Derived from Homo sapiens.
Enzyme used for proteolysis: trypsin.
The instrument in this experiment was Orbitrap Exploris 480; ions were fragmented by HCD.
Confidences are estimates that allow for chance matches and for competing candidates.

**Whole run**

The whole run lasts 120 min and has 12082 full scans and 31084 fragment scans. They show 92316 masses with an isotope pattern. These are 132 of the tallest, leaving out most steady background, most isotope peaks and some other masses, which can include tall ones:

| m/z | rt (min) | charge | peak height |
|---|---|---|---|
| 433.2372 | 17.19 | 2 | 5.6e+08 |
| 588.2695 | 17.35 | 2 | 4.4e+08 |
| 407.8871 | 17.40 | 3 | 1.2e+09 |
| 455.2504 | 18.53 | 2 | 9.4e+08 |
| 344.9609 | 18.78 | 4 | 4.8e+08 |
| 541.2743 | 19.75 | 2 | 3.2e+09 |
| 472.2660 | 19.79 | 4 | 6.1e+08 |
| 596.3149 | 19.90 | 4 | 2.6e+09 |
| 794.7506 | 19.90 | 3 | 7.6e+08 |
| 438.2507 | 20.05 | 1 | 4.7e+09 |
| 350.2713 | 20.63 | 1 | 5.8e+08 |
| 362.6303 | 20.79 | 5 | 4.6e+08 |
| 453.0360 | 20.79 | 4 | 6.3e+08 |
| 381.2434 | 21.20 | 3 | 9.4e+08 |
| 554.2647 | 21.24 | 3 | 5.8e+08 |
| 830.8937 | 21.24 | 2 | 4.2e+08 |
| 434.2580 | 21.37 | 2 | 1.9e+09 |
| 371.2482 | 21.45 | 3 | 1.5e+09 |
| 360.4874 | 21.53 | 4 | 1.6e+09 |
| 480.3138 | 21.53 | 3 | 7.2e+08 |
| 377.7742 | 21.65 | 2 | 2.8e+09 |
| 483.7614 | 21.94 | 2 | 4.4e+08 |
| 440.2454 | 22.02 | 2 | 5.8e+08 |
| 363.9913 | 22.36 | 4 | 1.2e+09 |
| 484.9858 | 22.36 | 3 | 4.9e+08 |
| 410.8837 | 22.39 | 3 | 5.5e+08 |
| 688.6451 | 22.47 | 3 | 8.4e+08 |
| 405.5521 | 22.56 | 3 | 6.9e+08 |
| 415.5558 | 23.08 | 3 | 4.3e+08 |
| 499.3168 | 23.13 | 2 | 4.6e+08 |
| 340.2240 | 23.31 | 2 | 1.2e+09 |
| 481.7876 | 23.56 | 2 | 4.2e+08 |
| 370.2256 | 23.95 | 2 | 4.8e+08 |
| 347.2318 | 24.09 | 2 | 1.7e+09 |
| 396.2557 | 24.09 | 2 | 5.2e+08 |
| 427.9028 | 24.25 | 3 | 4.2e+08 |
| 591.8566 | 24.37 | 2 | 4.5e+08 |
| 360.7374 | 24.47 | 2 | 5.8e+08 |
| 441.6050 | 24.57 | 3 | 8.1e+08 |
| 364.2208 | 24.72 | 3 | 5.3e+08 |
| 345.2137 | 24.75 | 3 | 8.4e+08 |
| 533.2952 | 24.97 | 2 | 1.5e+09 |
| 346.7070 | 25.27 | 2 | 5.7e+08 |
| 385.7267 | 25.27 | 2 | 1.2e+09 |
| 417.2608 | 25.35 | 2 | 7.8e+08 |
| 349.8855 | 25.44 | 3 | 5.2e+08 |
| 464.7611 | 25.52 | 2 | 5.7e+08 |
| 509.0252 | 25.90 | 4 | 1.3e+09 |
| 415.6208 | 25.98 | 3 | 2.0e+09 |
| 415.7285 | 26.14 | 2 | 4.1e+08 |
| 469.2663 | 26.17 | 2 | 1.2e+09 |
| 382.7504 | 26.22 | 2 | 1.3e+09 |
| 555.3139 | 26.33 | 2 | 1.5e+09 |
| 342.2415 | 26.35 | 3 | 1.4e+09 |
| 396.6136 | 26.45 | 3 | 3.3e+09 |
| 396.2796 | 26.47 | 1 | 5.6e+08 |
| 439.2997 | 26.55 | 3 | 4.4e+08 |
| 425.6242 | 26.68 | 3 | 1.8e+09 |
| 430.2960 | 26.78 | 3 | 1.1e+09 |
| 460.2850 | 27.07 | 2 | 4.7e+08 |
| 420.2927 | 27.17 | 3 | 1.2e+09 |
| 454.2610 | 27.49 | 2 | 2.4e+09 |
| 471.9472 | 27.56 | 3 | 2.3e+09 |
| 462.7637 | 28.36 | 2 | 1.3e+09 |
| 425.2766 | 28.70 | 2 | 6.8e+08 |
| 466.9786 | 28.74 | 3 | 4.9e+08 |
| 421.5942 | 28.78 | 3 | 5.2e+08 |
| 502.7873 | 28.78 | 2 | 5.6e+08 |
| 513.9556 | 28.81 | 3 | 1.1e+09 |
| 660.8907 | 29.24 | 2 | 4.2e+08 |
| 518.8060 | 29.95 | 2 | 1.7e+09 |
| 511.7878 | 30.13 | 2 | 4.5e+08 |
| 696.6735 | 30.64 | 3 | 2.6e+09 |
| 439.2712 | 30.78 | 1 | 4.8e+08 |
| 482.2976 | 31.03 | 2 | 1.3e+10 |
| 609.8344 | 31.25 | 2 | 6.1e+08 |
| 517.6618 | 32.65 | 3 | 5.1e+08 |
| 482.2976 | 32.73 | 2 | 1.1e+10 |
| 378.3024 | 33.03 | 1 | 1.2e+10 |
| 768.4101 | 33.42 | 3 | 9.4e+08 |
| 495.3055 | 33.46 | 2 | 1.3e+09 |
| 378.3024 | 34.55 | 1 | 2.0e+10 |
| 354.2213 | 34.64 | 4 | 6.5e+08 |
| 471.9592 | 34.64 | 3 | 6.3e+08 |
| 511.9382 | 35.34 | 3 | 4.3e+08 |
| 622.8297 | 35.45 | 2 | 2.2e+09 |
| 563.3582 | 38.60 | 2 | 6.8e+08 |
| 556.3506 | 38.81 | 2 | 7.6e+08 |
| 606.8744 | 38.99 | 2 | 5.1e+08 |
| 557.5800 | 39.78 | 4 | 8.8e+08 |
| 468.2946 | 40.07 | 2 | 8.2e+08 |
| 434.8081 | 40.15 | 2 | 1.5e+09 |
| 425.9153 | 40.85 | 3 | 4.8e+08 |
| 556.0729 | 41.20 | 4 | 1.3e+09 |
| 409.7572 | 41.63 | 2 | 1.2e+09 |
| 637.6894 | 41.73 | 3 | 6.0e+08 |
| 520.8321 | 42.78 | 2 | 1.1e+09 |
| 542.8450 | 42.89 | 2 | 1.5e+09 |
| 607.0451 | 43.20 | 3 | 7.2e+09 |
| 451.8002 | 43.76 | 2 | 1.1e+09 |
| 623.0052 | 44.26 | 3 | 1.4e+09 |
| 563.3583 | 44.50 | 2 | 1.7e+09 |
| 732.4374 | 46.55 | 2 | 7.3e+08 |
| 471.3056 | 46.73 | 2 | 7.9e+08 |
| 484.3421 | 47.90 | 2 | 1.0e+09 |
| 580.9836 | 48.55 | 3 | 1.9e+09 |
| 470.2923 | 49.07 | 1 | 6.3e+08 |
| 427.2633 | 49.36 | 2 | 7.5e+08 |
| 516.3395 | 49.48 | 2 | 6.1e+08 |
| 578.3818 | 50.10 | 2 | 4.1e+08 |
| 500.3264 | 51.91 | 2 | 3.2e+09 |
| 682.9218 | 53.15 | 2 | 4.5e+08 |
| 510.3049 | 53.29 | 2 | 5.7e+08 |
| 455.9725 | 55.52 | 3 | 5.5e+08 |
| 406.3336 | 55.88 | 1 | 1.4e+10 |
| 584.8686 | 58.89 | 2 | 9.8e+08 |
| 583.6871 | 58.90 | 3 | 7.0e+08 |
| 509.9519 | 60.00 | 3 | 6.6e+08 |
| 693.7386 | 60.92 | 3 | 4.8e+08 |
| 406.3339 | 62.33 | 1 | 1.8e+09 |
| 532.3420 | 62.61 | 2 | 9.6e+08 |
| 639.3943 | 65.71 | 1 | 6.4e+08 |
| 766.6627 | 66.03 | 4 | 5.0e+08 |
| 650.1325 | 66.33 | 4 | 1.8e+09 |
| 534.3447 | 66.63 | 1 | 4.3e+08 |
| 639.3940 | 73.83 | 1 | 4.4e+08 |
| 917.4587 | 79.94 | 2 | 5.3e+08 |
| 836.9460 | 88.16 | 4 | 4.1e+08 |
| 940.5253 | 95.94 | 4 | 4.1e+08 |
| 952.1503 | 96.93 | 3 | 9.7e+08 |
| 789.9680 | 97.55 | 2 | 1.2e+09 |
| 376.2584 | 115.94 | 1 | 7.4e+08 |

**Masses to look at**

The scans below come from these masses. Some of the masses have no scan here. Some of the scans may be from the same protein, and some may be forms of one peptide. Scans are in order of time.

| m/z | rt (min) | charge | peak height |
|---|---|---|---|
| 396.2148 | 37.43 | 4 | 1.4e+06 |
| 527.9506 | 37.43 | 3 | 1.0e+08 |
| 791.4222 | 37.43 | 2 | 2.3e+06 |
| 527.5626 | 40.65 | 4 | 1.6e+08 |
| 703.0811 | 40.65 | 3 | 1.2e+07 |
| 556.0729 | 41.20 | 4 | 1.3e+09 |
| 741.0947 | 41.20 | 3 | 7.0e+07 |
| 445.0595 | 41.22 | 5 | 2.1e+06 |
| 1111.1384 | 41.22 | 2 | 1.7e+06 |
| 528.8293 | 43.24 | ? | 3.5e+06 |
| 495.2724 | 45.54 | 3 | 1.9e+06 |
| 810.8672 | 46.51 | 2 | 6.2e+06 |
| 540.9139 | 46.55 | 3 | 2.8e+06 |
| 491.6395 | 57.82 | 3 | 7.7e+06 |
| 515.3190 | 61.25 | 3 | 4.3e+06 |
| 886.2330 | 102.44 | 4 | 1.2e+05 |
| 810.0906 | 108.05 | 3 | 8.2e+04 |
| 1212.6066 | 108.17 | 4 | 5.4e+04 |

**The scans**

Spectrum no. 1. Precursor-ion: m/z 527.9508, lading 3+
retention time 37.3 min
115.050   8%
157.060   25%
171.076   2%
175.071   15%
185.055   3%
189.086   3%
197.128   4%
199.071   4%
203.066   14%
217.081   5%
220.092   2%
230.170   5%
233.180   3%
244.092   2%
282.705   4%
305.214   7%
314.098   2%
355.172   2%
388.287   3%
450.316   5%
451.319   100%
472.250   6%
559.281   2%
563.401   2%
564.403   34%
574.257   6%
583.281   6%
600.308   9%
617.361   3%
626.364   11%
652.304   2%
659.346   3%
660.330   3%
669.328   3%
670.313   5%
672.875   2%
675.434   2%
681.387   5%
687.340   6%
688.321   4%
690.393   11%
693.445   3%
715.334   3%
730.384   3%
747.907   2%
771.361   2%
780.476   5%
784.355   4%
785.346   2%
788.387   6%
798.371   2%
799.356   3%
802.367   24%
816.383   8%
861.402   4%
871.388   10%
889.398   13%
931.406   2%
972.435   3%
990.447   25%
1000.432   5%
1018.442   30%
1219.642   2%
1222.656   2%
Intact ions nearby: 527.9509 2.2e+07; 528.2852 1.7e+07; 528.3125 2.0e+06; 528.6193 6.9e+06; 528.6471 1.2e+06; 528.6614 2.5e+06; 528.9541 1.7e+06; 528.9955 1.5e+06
First choice: SDQSRLDSELK[TMTpro] (prob. 99%)
Protein: Keratin, type II cytoskeletal 1 (KRT1, P04264) (or a close relative), a common contaminant
Ions assigned: y1 +K[TMTpro] = 451.319; y2 +L = 564.403; y2^2 = 282.705; y3 +E = 693.445; y4 +S = 780.476; y8^2 = 626.364; y9^2 +Q = 690.393; y10^2 +D = 747.907; b2 +SD = 203.066; b5 +QSR = 574.257; b6 +L = 687.340; b7 +D = 802.367; b8 +S = 889.398; b9 +E = 1018.442; y3-H2O = 675.434; y8-H2O^2 = 617.361; y9-H2O^2 = 681.387; b2-H2O = 185.055; b3-NH3 = 314.098; b6-H2O = 669.328; b6-NH3 = 670.313; b7-H2O = 784.355; b7-NH3 = 785.346; b8-H2O = 871.388; b9-H2O = 1000.432; a2 = 175.071; a6 = 659.346; a8 = 861.402; a9 = 990.447; SE-CO internal = 189.086; SE-H2O internal = 199.071; SE internal = 217.081; DQ internal = 244.092; SRLD internal = 472.250; cleaved tag = 305.214

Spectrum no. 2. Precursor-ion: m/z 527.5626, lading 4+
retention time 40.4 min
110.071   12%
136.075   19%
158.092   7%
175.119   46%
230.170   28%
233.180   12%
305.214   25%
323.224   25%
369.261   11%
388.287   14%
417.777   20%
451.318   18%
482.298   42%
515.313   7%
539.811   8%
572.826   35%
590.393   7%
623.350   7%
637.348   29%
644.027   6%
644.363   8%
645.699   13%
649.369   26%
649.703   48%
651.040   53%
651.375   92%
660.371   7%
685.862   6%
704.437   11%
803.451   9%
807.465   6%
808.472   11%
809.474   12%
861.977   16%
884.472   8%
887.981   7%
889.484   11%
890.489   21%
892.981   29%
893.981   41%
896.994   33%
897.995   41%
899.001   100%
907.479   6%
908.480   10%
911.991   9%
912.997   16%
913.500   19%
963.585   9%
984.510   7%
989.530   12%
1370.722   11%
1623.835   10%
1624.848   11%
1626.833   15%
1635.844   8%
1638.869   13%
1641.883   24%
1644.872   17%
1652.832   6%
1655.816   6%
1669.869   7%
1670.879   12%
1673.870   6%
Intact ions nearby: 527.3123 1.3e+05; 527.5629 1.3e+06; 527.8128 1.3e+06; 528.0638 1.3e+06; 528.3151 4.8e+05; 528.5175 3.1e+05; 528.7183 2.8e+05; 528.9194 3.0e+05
First choice: [TMTpro]-K[TMTpro]YEDEINK[TMTpro]R (prob. 99%)
Protein: Keratin, type II cytoskeletal 1 (KRT1, P04264) (or a close relative), a common contaminant
Ions assigned: y1 +R = 175.119; y4^2 +INK[TMTpro] = 417.777; y5 +E = 963.585; y5^2 = 482.298; y6^2 +D = 539.811; y8 +YE = 1370.722; y8^2 = 685.862; b1^2 +[TMTpro]-K[TMTpro] = 369.261; b3^2 +YE = 515.313; b4^2 +D = 572.826; b5^2 +E = 637.348; y1-NH3 = 158.092; y2-NH3 = 590.393; y3-NH3 = 704.437; imm Y = 136.075; cleaved tag = 305.214

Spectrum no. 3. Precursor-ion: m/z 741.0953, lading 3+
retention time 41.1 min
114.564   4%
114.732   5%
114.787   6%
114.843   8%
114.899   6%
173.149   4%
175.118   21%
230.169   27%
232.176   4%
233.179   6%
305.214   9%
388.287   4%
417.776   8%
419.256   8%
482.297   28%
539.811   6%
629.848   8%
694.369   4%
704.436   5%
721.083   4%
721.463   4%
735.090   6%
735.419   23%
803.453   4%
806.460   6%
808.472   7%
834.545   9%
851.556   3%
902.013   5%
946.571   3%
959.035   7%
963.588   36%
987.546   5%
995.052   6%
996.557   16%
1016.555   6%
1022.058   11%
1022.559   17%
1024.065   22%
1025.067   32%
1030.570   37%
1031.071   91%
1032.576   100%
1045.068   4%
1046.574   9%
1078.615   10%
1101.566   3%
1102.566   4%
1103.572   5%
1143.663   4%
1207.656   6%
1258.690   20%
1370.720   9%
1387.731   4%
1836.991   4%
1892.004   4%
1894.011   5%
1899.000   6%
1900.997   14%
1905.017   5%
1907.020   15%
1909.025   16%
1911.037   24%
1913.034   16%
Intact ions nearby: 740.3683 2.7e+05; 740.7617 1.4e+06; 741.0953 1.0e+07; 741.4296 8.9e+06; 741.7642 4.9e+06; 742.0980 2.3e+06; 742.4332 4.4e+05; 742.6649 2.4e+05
Relative to scan 2, this peptide measures about 114.04 Da heavier. Shared peaks include that scan's y1, y4^2, y5, y5^2, y6^2 and y8. Moved by the same mass, divided by the ion's charge: that scan's b4^2 to 629.848 (b5^2 here), b5^2 to 694.369 (b6^2 here).
First choice: [TMTpro]-NK[TMTpro]YEDEINK[TMTpro]R (prob. 99%)
Protein: Keratin, type II cytoskeletal 1 (KRT1, P04264) (or a close relative), a common contaminant
Ions assigned: y1 +R = 175.118; y3 +NK[TMTpro] = 721.463; y4 +I = 834.545; y4^2 = 417.776; y5 +E = 963.588; y5^2 = 482.297; y6 +D = 1078.615; y6^2 = 539.811; y7 +E = 1207.656; y8 +Y = 1370.720; y9^2 +K[TMTpro] = 902.013; b1 +[TMTpro]-N = 419.256; b2 +K[TMTpro] = 851.556; b4 +YE = 1143.663; b5 +D = 1258.690; b5^2 = 629.848; b6 +E = 1387.731; b6^2 = 694.369; y3-NH3 = 704.436; parent-H2O^3 = 735.090; parent-NH3^3 = 735.419; cleaved tag = 305.214

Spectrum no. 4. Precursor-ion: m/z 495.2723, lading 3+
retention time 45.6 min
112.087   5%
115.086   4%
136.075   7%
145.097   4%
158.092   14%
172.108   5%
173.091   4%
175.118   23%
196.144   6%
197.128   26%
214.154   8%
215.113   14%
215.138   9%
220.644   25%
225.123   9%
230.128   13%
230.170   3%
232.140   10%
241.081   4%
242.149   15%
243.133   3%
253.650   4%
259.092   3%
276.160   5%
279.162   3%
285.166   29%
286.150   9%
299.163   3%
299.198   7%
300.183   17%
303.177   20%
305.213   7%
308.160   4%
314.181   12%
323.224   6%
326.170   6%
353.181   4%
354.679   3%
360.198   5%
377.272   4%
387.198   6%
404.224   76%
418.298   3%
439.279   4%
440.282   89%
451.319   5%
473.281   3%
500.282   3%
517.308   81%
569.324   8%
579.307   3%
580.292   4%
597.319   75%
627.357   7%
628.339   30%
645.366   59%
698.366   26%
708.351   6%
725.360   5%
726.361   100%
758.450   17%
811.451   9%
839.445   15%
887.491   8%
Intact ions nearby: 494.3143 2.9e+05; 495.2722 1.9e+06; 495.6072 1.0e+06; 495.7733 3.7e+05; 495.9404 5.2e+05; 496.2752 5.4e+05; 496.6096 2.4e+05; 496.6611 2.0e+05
First choice: [TMTpro]-YEELQITAGR (prob. 99%)
Protein: Keratin, type II cytoskeletal 1 (KRT1, P04264) (or a close relative), a common contaminant
Ions assigned: y1 +R = 175.118; y2 +G = 232.140; y3 +A = 303.177; y4 +T = 404.224; y5 +I = 517.308; y6 +Q = 645.366; y7 +L = 758.450; y8 +E = 887.491; b2 +[TMTpro]-YE = 597.319; b3 +E = 726.361; b4 +L = 839.445; y1-NH3 = 158.092; y2-NH3 = 215.113; y3-H2O = 285.166; y3-NH3 = 286.150; y4-NH3 = 387.198; y5-NH3 = 500.282; y6-H2O = 627.357; y6-NH3 = 628.339; y6-H2O^2 = 314.181; b2-H2O = 579.307; b3-H2O = 708.351; a1 = 440.282; a2 = 569.324; a3 = 698.366; a4 = 811.451; TA-CO internal = 145.097; TA internal = 173.091; IT-H2O internal = 197.128; LQ-CO internal = 214.154; IT internal = 215.138; EL-H2O internal = 225.123; EE-H2O internal = 241.081; LQ internal = 242.149; EL internal = 243.133; EE internal = 259.092; imm R-NH3 = 112.087; imm Y = 136.075; cleaved tag = 305.213

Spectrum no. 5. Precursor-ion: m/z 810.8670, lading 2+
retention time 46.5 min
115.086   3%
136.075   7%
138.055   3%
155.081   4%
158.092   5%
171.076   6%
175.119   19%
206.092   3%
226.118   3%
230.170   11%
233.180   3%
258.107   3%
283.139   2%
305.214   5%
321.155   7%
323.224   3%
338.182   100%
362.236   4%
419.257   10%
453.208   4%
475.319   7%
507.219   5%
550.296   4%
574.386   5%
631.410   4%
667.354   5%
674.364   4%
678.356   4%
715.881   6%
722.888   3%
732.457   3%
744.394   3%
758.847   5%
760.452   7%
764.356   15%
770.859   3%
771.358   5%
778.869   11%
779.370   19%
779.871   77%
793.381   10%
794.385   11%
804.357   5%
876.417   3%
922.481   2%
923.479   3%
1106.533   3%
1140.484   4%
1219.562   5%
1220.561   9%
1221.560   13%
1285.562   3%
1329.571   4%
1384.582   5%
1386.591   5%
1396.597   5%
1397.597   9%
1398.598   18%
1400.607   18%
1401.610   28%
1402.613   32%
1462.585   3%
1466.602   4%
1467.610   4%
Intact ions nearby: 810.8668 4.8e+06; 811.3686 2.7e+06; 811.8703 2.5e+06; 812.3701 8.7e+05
First choice: [TMTpro]-NMQDM[Oxidation]VEDYR (prob. 99%)
Protein: Keratin, type II cytoskeletal 1 (KRT1, P04264) (or a close relative), a common contaminant
Ions assigned: y1 +R = 175.119; y2 +Y = 338.182; y3 +D = 453.208; b1 +[TMTpro]-N = 419.257; b2 +M = 550.296; b3 +Q = 678.356; b4 +D = 793.381; y1-NH3 = 158.092; y2-NH3 = 321.155; y6-CH4SO = 764.356; b5-CH4SO = 876.417; b8-CH4SO = 1219.562; parent-CH4SO^2 = 778.869; imm Y = 136.075; cleaved tag = 305.214; parent-CH4SO^2+i = 779.370

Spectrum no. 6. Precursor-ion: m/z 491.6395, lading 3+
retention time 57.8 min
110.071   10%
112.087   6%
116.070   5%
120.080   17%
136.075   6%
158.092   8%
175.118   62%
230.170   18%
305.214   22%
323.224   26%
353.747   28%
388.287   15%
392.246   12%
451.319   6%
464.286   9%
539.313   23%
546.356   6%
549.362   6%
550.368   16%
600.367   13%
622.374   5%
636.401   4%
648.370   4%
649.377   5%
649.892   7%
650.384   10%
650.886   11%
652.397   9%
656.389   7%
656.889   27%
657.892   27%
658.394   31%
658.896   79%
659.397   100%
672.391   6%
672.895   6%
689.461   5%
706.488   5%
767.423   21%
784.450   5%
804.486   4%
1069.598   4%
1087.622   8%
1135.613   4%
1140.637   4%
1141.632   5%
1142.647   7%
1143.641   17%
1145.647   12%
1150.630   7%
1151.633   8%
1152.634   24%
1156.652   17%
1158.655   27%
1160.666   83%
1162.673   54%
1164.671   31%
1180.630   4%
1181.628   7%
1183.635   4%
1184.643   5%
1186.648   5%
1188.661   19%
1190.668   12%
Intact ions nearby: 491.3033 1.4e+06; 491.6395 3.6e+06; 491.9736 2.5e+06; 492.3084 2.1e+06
First choice: [TMTpro]-SFIDK[TMTpro]VR (prob. 98%)
Protein: Keratin, type II cytoskeletal 1 (KRT1, P04264) (or a close relative), a common contaminant
Ions assigned: y1 +R = 175.118; y3 +K[TMTpro]V = 706.488; y3^2 = 353.747; b1 +[TMTpro]-S = 392.246; b2 +F = 539.313; b3 +I = 652.397; b4 +D = 767.423; b5^2 +K[TMTpro] = 600.367; y1-NH3 = 158.092; y3-NH3 = 689.461; y4-NH3 = 804.486; imm R-NH3 = 112.087; imm F = 120.080; cleaved tag = 305.214

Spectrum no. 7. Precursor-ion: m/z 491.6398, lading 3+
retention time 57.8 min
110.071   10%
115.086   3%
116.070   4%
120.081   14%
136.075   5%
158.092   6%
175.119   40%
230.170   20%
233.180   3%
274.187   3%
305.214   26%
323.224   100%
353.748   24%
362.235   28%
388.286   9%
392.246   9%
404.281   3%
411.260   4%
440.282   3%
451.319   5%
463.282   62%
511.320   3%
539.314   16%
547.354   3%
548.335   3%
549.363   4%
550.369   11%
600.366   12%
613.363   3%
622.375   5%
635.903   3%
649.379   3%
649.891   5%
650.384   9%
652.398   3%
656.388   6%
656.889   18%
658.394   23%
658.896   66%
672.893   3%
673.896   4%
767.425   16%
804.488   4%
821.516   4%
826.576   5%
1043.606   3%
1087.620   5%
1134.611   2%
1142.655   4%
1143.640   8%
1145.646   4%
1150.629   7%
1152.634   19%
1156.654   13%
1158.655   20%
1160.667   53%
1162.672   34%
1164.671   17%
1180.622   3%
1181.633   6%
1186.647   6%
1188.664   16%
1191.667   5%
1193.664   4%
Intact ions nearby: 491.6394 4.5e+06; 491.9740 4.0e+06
The same precursor as scan 6 and at about the same time. Shared peaks include scan 6's b1, b2, b3, b4, b5^2, y1 and y3^2.
First choice: [TMTpro]-SFIDK[TMTpro]VR (prob. 99%)
Protein: Keratin, type II cytoskeletal 1 (KRT1, P04264) (or a close relative), a common contaminant
Ions assigned: y1 +R = 175.119; y2 +V = 274.187; y3^2 +K[TMTpro] = 353.748; y4 +D = 821.516; y4^2 = 411.260; b1 +[TMTpro]-S = 392.246; b2 +F = 539.314; b3 +I = 652.398; b4 +D = 767.425; b5^2 +K[TMTpro] = 600.366; y1-NH3 = 158.092; y4-NH3 = 804.488; a2 = 511.320; imm F = 120.081; cleaved tag = 305.214

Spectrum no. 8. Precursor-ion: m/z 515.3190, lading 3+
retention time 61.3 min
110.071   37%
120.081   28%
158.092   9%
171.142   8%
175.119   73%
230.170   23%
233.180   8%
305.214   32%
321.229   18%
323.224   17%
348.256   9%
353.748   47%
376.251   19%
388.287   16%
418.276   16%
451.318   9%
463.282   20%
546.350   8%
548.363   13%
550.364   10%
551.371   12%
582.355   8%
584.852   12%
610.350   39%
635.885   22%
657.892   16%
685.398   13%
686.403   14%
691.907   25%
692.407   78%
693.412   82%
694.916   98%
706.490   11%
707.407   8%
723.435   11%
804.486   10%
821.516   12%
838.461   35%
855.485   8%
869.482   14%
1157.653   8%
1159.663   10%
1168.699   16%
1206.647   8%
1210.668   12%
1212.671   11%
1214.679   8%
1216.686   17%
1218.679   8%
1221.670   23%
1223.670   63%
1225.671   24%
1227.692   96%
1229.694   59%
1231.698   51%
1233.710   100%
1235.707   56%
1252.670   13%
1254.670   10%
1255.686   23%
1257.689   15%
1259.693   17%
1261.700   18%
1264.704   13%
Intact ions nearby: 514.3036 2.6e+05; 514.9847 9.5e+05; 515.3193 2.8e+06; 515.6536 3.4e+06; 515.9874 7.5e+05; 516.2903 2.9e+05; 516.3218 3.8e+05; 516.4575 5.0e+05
Against scan 7, the neutral mass is about 71.04 Da heavier. Shared peaks include scan 7's y1, y3^2 and y4. Moved by the same mass, divided by the ion's charge: that scan's b1 to 463.282 (b2 here), b2 to 610.350 (b3 here), b3 to 723.435 (b4 here), b4 to 838.461 (b5 here), b5^2 to 635.885 (b6^2 here).
First choice: [TMTpro]-ASFIDK[TMTpro]VR (prob. 99%)
Protein: Keratin, type II cytoskeletal 1 (KRT1, P04264) (or a close relative), a common contaminant
Ions assigned: y1 +R = 175.119; y3 +K[TMTpro]V = 706.490; y3^2 = 353.748; y4 +D = 821.516; y7 +SFI = 1168.699; y7^2 = 584.852; b1 +[TMTpro]-A = 376.251; b2 +S = 463.282; b3 +F = 610.350; b4 +I = 723.435; b5 +D = 838.461; b6^2 +K[TMTpro] = 635.885; y1-NH3 = 158.092; y4-NH3 = 804.486; a1 = 348.256; a3 = 582.355; imm F = 120.081; cleaved tag = 305.214

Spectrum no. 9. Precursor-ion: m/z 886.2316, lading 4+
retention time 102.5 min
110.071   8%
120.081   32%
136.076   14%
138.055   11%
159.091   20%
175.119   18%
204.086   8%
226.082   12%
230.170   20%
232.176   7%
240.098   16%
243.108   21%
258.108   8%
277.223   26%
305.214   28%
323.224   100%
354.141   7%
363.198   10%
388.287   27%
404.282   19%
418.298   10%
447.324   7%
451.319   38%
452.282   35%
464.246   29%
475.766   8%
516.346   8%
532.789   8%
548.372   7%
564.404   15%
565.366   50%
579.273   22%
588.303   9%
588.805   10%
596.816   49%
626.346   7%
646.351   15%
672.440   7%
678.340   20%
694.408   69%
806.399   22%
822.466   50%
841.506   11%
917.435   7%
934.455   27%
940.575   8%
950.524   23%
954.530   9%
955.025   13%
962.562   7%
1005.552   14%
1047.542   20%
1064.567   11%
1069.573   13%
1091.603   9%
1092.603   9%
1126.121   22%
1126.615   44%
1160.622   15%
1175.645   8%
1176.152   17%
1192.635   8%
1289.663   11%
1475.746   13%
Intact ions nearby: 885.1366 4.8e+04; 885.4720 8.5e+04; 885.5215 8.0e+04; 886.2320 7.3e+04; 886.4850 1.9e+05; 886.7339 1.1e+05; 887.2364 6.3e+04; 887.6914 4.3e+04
First choice: [TMTpro]-FLEQQNQVLQ[Deamidated]TK[TMTpro]WELLQQVDTSTR (prob. 90%)
Protein: Keratin, type II cytoskeletal 1 (KRT1, P04264) (or a close relative), a common contaminant
Ions assigned: y1 +R = 175.119; y3 +ST = 363.198; y4 +T = 464.246; y5 +D = 579.273; y6 +V = 678.340; y7 +Q = 806.399; y8 +Q = 934.455; y9 +L = 1047.542; y10 +L = 1160.622; y11 +E = 1289.663; y12 +W = 1475.746; y13^2 +K[TMTpro] = 954.530; y15^2 +Q[Deamidated]T = 1069.573; y16^2 +L = 1126.121; y17^2 +V = 1175.645; b1 +[TMTpro]-F = 452.282; b2 +L = 565.366; b3 +E = 694.408; b4 +Q = 822.466; b5 +Q = 950.524; b6 +N = 1064.567; b7 +Q = 1192.635; y8-NH3 = 917.435; EQ-H2O internal = 240.098; QN internal = 243.108; EQ internal = 258.108; imm F = 120.081; imm W = 159.091; cleaved tag = 305.214; y13^2+i = 955.025; y16^2+i = 1126.615; y17^2+i = 1176.152

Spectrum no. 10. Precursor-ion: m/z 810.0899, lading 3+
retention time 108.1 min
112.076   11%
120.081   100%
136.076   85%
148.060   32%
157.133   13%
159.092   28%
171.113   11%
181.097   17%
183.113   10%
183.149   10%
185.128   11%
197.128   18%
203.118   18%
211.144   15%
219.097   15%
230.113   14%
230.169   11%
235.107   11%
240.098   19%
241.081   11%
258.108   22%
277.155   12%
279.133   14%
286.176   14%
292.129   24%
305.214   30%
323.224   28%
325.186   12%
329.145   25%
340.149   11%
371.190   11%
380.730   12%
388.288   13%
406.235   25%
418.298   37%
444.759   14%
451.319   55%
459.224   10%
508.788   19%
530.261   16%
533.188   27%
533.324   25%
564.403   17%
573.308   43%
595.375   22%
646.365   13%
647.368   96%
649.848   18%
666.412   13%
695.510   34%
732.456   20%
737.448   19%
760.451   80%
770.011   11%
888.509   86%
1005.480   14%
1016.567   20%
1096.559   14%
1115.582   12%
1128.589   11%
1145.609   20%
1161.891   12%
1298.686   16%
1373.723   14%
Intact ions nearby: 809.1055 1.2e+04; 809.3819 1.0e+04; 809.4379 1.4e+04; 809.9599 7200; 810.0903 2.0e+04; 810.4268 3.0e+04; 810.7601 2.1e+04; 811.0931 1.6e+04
First choice: [TMTpro]-LDNLQQEIDFLTALYQAE (prob. 99%)
Protein: Keratin, type II cytoskeletal 1 (KRT1, P04264) (or a close relative), a common contaminant
Ions assigned: y1 +E = 148.060; y2 +A = 219.097; b1 +[TMTpro]-L = 418.298; b2 +D = 533.324; b3 +N = 647.368; b4 +L = 760.451; b5 +Q = 888.509; b6 +Q = 1016.567; b7 +E = 1145.609; b9 +ID = 1373.723; y3-H2O = 329.145; b7-NH3 = 1128.589; a4 = 732.456; AL-CO internal = 157.133; AL internal = 185.128; QE-CO internal = 230.113; QE-H2O internal = 240.098; QE internal = 258.108; LY internal = 277.155; LTA internal = 286.176; YQ internal = 292.129; QEI internal = 371.190; imm F = 120.081; imm Y = 136.076; cleaved tag = 305.214

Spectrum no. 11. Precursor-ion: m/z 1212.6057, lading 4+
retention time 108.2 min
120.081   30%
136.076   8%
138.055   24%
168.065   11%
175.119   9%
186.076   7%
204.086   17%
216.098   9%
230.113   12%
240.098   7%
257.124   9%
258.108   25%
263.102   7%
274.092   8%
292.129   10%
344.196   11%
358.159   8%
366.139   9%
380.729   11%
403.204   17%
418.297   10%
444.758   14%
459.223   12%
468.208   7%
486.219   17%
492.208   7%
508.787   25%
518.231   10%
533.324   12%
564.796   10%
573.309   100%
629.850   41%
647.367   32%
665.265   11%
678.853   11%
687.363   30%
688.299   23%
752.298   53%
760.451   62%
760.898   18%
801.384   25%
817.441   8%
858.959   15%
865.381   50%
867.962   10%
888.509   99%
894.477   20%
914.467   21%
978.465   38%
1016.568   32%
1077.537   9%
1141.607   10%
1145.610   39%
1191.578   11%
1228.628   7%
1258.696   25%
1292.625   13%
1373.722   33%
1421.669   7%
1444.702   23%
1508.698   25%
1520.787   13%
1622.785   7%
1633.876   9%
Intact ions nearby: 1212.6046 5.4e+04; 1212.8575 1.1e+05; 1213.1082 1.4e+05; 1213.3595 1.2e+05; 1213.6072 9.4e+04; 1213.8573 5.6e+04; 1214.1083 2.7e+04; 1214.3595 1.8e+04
Compared with scan 10, the neutral mass is about 2419.15 Da heavier. The peaks in common include that scan's b1, b2, b3, b4, b5, b6, b7 and b9.
First choice: [TMTpro]-LDNLQQEIDFLTALYQAELSQMQTQISETNVILSM[Oxidation]DNNR (prob. 99%)
Protein: Keratin, type II cytoskeletal 1 (KRT1, P04264) (or a close relative), a common contaminant
Ions assigned: y1 +R = 175.119; y3 +NN = 403.204; y4 +D = 518.231; y5 +M[Oxidation] = 665.265; y6 +S = 752.298; y7 +L = 865.381; y8 +I = 978.465; y9 +V = 1077.537; y10 +N = 1191.578; y11 +T = 1292.625; y12 +E = 1421.669; y13 +S = 1508.698; b1 +[TMTpro]-L = 418.297; b2 +D = 533.324; b3 +N = 647.367; b4 +L = 760.451; b5 +Q = 888.509; b6 +Q = 1016.568; b7 +E = 1145.610; b8 +I = 1258.696; b9 +D = 1373.722; b10 +F = 1520.787; b11 +L = 1633.876; y6-CH4SO = 688.299; y7-CH4SO = 801.384; y8-CH4SO = 914.467; y11-CH4SO = 1228.628; y13-CH4SO = 1444.702; SQ internal = 216.098; QT internal = 230.113; QE-H2O internal = 240.098; QQ internal = 257.124; QE internal = 258.108; DF internal = 263.102; YQ internal = 292.129; EID internal = 358.159; QEID internal = 486.219; YQAE internal = 492.208; imm F = 120.081; imm Y = 136.076

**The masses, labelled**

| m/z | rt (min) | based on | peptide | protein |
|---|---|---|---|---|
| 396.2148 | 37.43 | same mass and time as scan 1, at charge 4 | SDQSRLDSELK[TMTpro] | KRT1 (or a close relative), a contaminant |
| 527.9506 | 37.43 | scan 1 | SDQSRLDSELK[TMTpro] | KRT1 (or a close relative), a contaminant |
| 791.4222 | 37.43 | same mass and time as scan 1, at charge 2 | SDQSRLDSELK[TMTpro] | KRT1 (or a close relative), a contaminant |
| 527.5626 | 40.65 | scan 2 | [TMTpro]-K[TMTpro]YEDEINK[TMTpro]R | KRT1 (or a close relative), a contaminant |
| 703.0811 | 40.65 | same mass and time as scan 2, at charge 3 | [TMTpro]-K[TMTpro]YEDEINK[TMTpro]R | KRT1 (or a close relative), a contaminant |
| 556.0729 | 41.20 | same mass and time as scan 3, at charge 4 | [TMTpro]-NK[TMTpro]YEDEINK[TMTpro]R | KRT1 (or a close relative), a contaminant |
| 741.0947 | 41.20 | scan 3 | [TMTpro]-NK[TMTpro]YEDEINK[TMTpro]R | KRT1 (or a close relative), a contaminant |
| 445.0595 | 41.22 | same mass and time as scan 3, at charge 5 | [TMTpro]-NK[TMTpro]YEDEINK[TMTpro]R | KRT1 (or a close relative), a contaminant |
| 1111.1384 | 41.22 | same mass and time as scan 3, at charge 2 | [TMTpro]-NK[TMTpro]YEDEINK[TMTpro]R | KRT1 (or a close relative), a contaminant |
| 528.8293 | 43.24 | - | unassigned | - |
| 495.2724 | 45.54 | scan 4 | [TMTpro]-YEELQITAGR | KRT1 (or a close relative), a contaminant |
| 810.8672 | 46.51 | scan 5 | [TMTpro]-NMQDM[Oxidation]VEDYR | KRT1 (or a close relative), a contaminant |
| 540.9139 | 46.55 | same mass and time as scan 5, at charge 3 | [TMTpro]-NMQDM[Oxidation]VEDYR | KRT1 (or a close relative), a contaminant |
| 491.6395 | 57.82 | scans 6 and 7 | [TMTpro]-SFIDK[TMTpro]VR | KRT1 (or a close relative), a contaminant |
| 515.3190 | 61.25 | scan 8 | [TMTpro]-ASFIDK[TMTpro]VR | KRT1 (or a close relative), a contaminant |
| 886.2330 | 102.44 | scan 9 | [TMTpro]-FLEQQNQVLQ[Deamidated]TK[TMTpro]WELLQQVDTSTR | KRT1 (or a close relative), a contaminant |
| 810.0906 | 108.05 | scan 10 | [TMTpro]-LDNLQQEIDFLTALYQAE | KRT1 (or a close relative), a contaminant |
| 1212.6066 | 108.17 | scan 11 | [TMTpro]-LDNLQQEIDFLTALYQAELSQMQTQISETNVILSM[Oxidation]DNNR | KRT1 (or a close relative), a contaminant |

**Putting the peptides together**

- Scans 1, 2, 3, 4, 5, 6, 7, 8, 9, 10 and 11: 10 peptides of Keratin, type II cytoskeletal 1 (KRT1, P04264), a common contaminant. These scans cover residues 192-223, 247-277, 305-343 and 377-386 of its 644 residues. 5 of the peptides could also come from a close relative.